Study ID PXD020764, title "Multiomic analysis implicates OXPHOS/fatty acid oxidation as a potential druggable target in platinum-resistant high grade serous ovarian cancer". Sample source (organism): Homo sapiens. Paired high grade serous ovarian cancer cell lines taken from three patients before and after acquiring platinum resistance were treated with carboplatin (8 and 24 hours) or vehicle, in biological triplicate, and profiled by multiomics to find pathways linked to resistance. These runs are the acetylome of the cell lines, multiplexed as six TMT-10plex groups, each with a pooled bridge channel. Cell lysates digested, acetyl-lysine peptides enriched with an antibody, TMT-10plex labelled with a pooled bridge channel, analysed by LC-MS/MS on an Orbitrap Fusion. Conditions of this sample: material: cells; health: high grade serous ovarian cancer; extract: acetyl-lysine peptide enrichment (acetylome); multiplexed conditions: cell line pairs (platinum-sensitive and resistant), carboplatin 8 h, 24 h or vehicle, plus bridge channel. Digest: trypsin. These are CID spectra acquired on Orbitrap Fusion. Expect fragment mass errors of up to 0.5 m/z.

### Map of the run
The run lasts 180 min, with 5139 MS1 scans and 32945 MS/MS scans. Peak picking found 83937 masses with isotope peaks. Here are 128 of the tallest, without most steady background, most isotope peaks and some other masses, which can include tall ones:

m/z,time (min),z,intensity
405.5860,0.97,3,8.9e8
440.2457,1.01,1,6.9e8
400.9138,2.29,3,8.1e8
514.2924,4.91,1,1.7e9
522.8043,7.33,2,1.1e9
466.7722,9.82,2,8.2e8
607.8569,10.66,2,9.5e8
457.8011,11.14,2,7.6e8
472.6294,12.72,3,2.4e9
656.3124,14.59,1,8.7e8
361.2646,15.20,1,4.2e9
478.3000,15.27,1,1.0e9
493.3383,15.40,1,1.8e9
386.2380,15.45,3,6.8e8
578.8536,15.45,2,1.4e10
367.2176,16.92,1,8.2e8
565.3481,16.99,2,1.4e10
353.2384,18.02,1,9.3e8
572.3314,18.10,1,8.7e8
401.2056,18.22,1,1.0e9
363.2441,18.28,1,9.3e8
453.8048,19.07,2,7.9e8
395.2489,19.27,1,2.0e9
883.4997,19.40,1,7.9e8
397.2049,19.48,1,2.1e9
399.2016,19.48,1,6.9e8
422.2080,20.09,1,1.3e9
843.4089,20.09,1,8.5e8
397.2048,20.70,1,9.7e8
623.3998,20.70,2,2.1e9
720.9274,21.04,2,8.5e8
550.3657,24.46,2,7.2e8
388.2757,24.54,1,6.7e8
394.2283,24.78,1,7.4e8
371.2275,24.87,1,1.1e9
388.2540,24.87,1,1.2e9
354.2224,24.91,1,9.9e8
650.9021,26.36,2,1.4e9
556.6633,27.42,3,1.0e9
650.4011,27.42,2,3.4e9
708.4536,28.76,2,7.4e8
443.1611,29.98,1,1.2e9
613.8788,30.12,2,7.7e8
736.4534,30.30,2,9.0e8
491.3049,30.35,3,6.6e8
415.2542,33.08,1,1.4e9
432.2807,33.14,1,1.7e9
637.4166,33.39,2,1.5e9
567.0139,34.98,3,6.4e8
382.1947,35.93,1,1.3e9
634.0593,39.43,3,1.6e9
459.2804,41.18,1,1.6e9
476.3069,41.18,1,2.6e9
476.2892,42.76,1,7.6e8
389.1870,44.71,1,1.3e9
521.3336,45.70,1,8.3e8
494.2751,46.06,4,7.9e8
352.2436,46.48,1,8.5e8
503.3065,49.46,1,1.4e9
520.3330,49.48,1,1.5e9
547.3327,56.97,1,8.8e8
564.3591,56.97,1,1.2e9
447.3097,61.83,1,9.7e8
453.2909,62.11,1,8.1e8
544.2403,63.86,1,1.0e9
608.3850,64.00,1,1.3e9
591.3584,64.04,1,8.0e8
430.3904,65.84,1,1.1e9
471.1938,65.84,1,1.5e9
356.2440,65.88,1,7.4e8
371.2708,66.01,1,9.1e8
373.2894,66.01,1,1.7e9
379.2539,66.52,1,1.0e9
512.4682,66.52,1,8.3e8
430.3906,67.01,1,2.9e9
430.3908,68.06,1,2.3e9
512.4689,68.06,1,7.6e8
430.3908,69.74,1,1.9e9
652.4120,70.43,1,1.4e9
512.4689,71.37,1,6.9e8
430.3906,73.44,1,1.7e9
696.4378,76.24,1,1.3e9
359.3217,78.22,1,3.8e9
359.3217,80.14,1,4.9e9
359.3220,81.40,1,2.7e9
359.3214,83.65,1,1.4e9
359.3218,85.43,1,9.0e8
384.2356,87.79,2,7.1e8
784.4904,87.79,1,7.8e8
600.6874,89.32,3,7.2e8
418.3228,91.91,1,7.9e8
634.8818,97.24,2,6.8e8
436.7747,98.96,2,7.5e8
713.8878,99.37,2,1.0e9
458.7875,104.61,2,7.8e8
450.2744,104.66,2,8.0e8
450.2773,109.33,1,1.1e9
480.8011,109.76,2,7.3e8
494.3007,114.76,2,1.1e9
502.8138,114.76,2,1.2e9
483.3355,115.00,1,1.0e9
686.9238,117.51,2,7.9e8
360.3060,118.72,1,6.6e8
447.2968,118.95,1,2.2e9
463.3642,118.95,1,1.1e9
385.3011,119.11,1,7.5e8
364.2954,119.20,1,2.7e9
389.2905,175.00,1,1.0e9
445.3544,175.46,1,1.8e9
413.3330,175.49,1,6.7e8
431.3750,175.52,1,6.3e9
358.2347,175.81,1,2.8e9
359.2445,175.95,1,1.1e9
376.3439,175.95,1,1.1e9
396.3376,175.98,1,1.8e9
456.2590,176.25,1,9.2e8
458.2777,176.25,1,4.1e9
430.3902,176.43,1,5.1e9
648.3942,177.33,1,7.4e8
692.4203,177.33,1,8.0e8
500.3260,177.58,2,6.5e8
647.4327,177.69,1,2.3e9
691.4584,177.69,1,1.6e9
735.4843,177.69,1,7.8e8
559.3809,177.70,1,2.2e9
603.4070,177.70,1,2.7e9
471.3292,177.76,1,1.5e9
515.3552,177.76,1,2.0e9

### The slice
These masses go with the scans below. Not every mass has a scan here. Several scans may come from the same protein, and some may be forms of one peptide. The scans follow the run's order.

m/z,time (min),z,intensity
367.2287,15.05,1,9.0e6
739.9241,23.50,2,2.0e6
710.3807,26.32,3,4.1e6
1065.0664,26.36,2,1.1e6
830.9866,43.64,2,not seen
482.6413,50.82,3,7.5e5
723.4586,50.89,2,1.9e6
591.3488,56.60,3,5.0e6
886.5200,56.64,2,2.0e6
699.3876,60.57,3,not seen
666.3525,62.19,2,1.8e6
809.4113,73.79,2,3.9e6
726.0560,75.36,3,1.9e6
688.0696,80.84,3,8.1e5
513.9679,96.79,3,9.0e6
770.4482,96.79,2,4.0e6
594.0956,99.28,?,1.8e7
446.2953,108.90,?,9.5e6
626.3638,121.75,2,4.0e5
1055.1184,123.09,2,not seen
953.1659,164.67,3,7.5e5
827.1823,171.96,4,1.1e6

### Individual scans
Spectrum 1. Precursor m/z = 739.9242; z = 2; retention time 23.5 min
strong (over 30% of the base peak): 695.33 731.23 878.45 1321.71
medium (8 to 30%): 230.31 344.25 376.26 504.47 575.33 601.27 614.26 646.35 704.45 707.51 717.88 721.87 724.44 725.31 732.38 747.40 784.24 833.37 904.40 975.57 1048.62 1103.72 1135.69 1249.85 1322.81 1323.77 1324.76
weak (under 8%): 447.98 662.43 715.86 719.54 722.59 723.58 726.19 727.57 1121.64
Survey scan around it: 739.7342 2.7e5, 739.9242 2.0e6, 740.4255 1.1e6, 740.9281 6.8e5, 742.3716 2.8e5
Putative peptide: [TMT6plex]-NSK[Acetyl]MTAAQK[TMT6plex]
Estimated probability: 0.99
Assigned peaks: 344.25 = b1, 376.26 = y1, 504.47 = y2, 575.33 = y3, 601.27 = b3, 646.35 = y4, 731.23 = prec-18^2, 732.38 = b4, 747.40 = y5, 833.37 = b5, 878.45 = y6, 904.40 = b6, 975.57 = b7, 1048.62 = y7, 1135.69 = y8

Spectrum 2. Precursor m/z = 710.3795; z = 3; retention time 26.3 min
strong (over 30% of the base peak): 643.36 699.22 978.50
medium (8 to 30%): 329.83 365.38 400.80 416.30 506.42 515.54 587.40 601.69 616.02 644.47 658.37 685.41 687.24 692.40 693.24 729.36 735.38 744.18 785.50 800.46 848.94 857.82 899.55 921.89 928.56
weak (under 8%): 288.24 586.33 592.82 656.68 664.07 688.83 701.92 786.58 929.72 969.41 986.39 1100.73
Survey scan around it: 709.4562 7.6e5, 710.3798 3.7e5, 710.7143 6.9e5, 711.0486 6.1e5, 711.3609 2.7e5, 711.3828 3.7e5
Putative peptide: [TMT6plex]-SAAQAAAQTNSNAAGK[Acetyl]QLR
Estimated probability: 0.99
Assigned peaks: 288.24 = y2, 329.83 = y9^3 or b5^2, 365.38 = b6^2, 400.80 = b7^2, 416.30 = y3, 506.42 = b9-18^2, 515.54 = b9^2, 586.33 = y4, 587.40 = b4, 601.69 = y11^2, 616.02 = b11^2, 643.36 = y5, 644.47 = y5 13C, 658.37 = b5, 664.07 = b12-18^2, 699.22 = b13-18^2, 729.36 = b6, 744.18 = b14^2, 785.50 = y7, 786.58 = y7 13C, 800.46 = b7, 857.82 = b16^2, 899.55 = y8, 921.89 = b17^2, 928.56 = b8, 929.72 = b8 13C, 978.50 = b18^2, 1100.73 = y10

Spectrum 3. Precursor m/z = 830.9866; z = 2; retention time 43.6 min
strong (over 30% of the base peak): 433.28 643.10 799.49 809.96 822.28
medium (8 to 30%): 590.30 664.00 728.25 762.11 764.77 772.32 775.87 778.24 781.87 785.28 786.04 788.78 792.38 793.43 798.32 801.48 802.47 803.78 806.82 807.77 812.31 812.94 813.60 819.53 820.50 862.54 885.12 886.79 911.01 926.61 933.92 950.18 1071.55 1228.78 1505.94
Putative peptide: [TMT6plex]-LNTK[Acetyl]ATNVDGK[TMT6plex]
Estimated probability: 0.90
Assigned peaks: 433.28 = y2, 643.10 = b10^2, 728.25 = b4, 799.49 = b5, 822.28 = prec-18^2, 862.54 = y6, 1228.78 = b9

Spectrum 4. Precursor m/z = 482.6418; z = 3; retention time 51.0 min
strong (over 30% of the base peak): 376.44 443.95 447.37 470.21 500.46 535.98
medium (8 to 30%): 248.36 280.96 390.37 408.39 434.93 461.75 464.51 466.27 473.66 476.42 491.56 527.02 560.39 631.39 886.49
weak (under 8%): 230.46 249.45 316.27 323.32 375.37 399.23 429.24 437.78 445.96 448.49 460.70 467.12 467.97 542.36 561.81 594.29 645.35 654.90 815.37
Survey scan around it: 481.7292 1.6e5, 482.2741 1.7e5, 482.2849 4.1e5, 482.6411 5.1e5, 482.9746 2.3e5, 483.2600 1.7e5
Putative peptide: [TMT6plex]-ISGTGK[Acetyl]ALAK[TMT6plex]
Estimated probability: 0.99
Assigned peaks: 280.96 = y3^2, 316.27 = y4^2, 323.32 = b5^2, 376.44 = y1, 399.23 = b6-18^2, 408.39 = b6^2, 434.93 = b7-18^2, 443.95 = b7^2, 447.37 = y2, 448.49 = y2 13C, 491.56 = b8-18^2, 500.46 = b8^2, 527.02 = b9-18^2, 535.98 = b9^2, 542.36 = y3-18, 560.39 = y3, 631.39 = y4, 645.35 = b5, 815.37 = b6, 886.49 = b7

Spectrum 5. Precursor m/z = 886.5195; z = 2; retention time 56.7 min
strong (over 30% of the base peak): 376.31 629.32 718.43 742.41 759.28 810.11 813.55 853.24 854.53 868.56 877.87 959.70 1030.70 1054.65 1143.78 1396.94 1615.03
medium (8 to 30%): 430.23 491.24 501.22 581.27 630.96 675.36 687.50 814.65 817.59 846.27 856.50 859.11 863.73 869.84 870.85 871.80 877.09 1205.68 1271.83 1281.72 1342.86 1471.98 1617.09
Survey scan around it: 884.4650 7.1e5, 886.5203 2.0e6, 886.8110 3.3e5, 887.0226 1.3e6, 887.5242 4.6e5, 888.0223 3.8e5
Putative peptide: [TMT6plex]-AEAQIAAK[Acetyl]NLDK[TMT6plex]
Estimated probability: 0.99
Assigned peaks: 376.31 = y1, 430.23 = b2, 491.24 = y2, 501.22 = b3, 629.32 = b4, 718.43 = y4, 742.41 = b5, 813.55 = b6, 814.65 = b6 13C, 856.50 = a7, 877.87 = prec-18^2, 959.70 = y6, 1030.70 = y7, 1054.65 = b8, 1143.78 = y8, 1271.83 = y9, 1281.72 = b10, 1342.86 = y10, 1396.94 = b11, 1471.98 = y11

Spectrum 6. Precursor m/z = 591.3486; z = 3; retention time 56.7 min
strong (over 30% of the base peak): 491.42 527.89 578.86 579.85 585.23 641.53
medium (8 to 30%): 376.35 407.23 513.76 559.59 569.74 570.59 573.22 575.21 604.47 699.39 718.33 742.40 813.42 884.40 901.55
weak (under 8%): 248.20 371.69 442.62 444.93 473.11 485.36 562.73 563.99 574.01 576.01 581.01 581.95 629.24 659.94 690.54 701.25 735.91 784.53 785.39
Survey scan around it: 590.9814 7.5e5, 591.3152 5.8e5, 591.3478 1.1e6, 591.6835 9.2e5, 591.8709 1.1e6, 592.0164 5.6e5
The same neutral mass as scan 5, at another charge and at about the same time. Recurring here: that scan's b4, b5, b6, y1 and y4.
Putative peptide: [TMT6plex]-AEAQIAAK[Acetyl]NLDK[TMT6plex]
Estimated probability: 0.99
Assigned peaks: 376.35 = y1, 407.23 = b6^2, 444.93 = y5^2, 491.42 = y2 or y11^3, 527.89 = b8^2, 604.47 = y3, 629.24 = b4, 641.53 = b10^2, 718.33 = y4, 742.40 = b5, 813.42 = b6, 884.40 = b7

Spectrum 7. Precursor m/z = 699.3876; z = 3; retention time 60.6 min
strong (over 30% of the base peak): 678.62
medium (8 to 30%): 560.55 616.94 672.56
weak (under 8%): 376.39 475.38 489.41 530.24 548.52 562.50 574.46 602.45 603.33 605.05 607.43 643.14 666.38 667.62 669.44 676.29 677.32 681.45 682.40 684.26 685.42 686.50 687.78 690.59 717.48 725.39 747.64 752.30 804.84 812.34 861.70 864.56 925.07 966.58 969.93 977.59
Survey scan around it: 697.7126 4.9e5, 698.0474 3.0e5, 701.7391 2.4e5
Putative peptide: [TMT6plex]-DHC[Carbamidomethyl]VAHK[Acetyl]LFNNLK[TMT6plex]
Estimated probability: 0.99
Assigned peaks: 376.39 = y1, 475.38 = b6^2, 560.55 = b7^2, 616.94 = b8^2, 643.14 = y8^2, 678.62 = y9^2, 717.48 = y4, 812.34 = b5, 864.56 = y5, 977.59 = y6

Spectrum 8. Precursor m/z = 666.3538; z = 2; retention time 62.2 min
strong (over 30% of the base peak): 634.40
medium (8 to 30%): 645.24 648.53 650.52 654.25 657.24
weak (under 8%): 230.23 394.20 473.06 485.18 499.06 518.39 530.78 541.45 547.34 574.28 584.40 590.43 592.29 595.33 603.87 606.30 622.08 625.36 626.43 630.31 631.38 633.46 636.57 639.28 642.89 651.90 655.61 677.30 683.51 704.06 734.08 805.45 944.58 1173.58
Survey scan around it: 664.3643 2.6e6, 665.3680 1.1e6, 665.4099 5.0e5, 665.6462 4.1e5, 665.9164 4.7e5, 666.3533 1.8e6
Putative peptide: [TMT6plex]-GVFM[Oxidation]YISNR
Estimated probability: 0.60
Assigned peaks: 634.40 = y5-18, 657.24 = prec-18^2

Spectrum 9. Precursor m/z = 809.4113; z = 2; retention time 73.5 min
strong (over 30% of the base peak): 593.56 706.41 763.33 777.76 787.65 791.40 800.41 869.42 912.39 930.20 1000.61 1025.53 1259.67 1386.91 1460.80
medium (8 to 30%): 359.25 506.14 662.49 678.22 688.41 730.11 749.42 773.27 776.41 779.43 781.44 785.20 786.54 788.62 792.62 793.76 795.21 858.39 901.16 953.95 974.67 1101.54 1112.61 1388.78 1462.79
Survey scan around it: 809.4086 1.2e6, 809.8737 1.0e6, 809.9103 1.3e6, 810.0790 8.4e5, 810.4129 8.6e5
Putative peptide: [TMT6plex]-EFSIYMTK[Acetyl]DGR
Estimated probability: 0.99
Assigned peaks: 359.25 = b1, 593.56 = b3, 688.41 = b4-18, 706.41 = b4, 749.42 = y6, 800.41 = prec-18^2, 869.42 = b5, 912.39 = y7, 1000.61 = b6, 1025.53 = y8, 1101.54 = b7, 1112.61 = y9, 1259.67 = y10

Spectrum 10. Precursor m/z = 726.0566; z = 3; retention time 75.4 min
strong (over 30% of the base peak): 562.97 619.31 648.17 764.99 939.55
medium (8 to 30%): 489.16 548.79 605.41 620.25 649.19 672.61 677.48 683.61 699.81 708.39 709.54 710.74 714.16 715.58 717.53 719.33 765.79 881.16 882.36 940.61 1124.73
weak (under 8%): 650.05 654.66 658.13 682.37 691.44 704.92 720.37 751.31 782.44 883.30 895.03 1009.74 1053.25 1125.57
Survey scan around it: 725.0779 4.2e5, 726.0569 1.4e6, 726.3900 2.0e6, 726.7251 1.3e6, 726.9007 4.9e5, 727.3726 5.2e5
Putative peptide: [TMT6plex]-RYLNSGGFIGYAPYVNR
Estimated probability: 0.90
Assigned peaks: 489.16 = b7^2, 562.97 = b8^2, 619.31 = b9^2, 648.17 = y5 or b10^2, 719.33 = y6, 720.37 = y6 13C, 764.99 = b12^2, 882.36 = y7, 883.30 = y7 13C, 895.03 = b14^2, 939.55 = y8, 940.61 = y8 13C, 1124.73 = b8, 1125.57 = b8 13C

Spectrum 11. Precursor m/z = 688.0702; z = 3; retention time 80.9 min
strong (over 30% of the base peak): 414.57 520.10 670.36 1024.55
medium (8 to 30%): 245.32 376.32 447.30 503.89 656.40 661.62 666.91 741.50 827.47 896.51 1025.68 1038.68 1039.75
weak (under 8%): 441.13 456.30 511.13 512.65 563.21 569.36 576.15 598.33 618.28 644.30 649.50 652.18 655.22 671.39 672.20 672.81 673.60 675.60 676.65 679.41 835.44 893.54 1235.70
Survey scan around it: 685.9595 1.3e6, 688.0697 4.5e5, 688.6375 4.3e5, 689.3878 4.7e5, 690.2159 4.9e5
Putative peptide: [TMT6plex]-LPEPSASLPNPPSK[Acetyl]K[TMT6plex]
Estimated probability: 0.90
Assigned peaks: 376.32 = y1, 414.57 = y5^2, 447.30 = b7-18^2, 456.30 = b7^2, 503.89 = b8-18^2, 512.65 = b8^2, 520.10 = y7^2, 569.36 = b3, 618.28 = b10^2, 666.91 = b11^2, 827.47 = y5, 893.54 = b7-18, 1024.55 = b8, 1025.68 = b8 13C, 1038.68 = y7, 1039.75 = y7 13C, 1235.70 = b10

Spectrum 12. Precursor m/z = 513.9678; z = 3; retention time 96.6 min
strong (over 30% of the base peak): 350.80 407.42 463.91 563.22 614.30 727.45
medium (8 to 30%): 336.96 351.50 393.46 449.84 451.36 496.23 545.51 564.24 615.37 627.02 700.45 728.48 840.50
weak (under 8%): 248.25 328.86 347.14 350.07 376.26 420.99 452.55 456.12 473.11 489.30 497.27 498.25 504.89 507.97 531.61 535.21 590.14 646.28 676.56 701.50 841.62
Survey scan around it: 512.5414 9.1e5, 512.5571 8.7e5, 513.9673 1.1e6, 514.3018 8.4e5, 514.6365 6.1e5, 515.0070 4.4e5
Putative peptide: [TMT6plex]-IGYHLLYYLR
Estimated probability: 0.99
Assigned peaks: 350.80 = b4^2, 407.42 = b5^2, 420.99 = y6^2, 451.36 = y3, 452.55 = y3 13C, 463.91 = b6^2, 489.30 = y7^2, 545.51 = b7^2, 563.22 = b3, 564.24 = b3 13C, 614.30 = y4, 615.37 = y4 13C, 627.02 = b8^2, 700.45 = b4, 701.50 = b4 13C, 727.45 = y5, 728.48 = y5 13C, 840.50 = y6, 841.62 = y6 13C

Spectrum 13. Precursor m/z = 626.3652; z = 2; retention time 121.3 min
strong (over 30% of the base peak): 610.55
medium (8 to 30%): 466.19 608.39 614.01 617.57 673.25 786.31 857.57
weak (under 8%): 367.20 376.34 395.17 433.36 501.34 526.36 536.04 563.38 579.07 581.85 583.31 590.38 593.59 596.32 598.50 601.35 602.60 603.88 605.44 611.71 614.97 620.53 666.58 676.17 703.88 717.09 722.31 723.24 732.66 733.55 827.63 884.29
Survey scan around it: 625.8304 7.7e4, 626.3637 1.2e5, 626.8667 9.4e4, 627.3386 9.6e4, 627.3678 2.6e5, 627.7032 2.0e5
Putative peptide: none found

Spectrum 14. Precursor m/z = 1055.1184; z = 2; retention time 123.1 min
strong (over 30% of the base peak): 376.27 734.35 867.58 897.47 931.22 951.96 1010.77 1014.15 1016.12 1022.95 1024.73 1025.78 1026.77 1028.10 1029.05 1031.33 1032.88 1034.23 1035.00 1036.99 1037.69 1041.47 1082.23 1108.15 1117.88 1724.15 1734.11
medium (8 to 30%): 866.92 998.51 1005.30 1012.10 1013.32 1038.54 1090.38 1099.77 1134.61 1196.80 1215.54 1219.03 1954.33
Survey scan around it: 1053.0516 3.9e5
Putative peptide: [TMT6plex]-RPFGVSLLYIGWDK[TMT6plex]
Estimated probability: 0.90
Assigned peaks: 376.27 = y1, 734.35 = y4, 867.58 = b13^2, 1010.77 = y6, 1099.77 = b8, 1219.03 = y8-18, 1724.15 = y13, 1734.11 = b13

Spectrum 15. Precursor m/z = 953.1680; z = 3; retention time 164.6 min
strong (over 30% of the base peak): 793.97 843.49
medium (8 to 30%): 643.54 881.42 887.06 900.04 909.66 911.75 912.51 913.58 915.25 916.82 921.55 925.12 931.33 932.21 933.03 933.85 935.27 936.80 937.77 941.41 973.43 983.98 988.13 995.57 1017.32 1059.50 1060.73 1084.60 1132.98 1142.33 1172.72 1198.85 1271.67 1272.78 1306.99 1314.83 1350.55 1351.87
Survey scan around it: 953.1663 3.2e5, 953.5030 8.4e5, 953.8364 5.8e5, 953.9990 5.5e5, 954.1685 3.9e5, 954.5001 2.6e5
Putative peptide: [TMT6plex]-GQFQGRPVSVWDVLFSSYLSEAR
Estimated probability: 0.99
Assigned peaks: 643.54 = b10^2, 793.97 = b12^2, 843.49 = b13^2, 900.04 = b14^2, 912.51 = y8, 973.43 = b15^2, 1017.32 = b16^2, 1059.50 = y9, 1084.60 = y19^2, 1142.33 = b18^2, 1172.72 = y10, 1198.85 = b19^2, 1271.67 = y11, 1272.78 = y11 13C, 1306.99 = b21^2

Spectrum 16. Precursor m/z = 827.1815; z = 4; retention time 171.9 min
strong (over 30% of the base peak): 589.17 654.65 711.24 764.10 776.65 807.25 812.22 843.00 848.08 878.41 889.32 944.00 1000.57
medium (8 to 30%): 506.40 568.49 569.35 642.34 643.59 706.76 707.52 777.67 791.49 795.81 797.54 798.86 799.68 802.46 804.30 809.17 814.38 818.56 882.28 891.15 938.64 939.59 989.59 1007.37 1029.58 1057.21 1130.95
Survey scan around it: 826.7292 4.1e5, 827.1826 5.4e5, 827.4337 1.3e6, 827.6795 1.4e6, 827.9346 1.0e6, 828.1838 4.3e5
Putative peptide: [TMT6plex]-SVDVTNTTFLLMAASIYLHDQNPDAALR
Estimated probability: 0.60
Assigned peaks: 642.34 = y6, 807.25 = y14^2, 878.41 = y16^2, 891.15 = b15^2, 938.64 = b16-18^2

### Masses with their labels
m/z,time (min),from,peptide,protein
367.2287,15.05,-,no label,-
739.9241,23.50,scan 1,[TMT6plex]-NSK[Acetyl]MTAAQK[TMT6plex],RNASEH2B
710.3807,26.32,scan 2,[TMT6plex]-SAAQAAAQTNSNAAGK[Acetyl]QLR,SERBP1
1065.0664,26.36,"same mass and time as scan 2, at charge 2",[TMT6plex]-SAAQAAAQTNSNAAGK[Acetyl]QLR,SERBP1
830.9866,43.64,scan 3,[TMT6plex]-LNTK[Acetyl]ATNVDGK[TMT6plex],KAT6A
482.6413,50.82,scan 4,[TMT6plex]-ISGTGK[Acetyl]ALAK[TMT6plex],NOP58
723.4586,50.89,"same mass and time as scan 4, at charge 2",[TMT6plex]-ISGTGK[Acetyl]ALAK[TMT6plex],NOP58
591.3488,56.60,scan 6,[TMT6plex]-AEAQIAAK[Acetyl]NLDK[TMT6plex],GOT2
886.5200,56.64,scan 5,[TMT6plex]-AEAQIAAK[Acetyl]NLDK[TMT6plex],GOT2
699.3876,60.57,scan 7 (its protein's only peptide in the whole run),[TMT6plex]-DHC[Carbamidomethyl]VAHK[Acetyl]LFNNLK[TMT6plex],UQCRHL (or a close relative) (rests on one peptide)
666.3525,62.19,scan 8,[TMT6plex]-GVFM[Oxidation]YISNR (uncertain),"PLOD2, if the peptide is right"
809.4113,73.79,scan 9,[TMT6plex]-EFSIYMTK[Acetyl]DGR,GOT2
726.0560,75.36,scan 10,[TMT6plex]-RYLNSGGFIGYAPYVNR,PLOD2
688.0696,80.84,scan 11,[TMT6plex]-LPEPSASLPNPPSK[Acetyl]K[TMT6plex],RNASEH2B
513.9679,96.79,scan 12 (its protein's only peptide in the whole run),[TMT6plex]-IGYHLLYYLR,INTS3 (rests on one peptide)
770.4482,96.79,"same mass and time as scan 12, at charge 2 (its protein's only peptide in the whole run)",[TMT6plex]-IGYHLLYYLR,INTS3 (rests on one peptide)
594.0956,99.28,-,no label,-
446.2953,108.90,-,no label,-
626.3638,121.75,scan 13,no label,-
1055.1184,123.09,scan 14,[TMT6plex]-RPFGVSLLYIGWDK[TMT6plex],PSMA4
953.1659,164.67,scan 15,[TMT6plex]-GQFQGRPVSVWDVLFSSYLSEAR,EPPK1
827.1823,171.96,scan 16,[TMT6plex]-SVDVTNTTFLLMAASIYLHDQNPDAALR (uncertain),"COPE, if the peptide is right"

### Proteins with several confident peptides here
- Scans 1 and 11: 2 peptides of Ribonuclease H2 subunit B (RNASEH2B, Q5TBB1). These scans cover residues 234-248 and 276-284 of its 312 residues.
- Scans 5, 6 and 9: 2 peptides of Aspartate aminotransferase, mitochondrial (GOT2, P00505). These scans cover residues 83-94 and 397-407 of its 430 residues.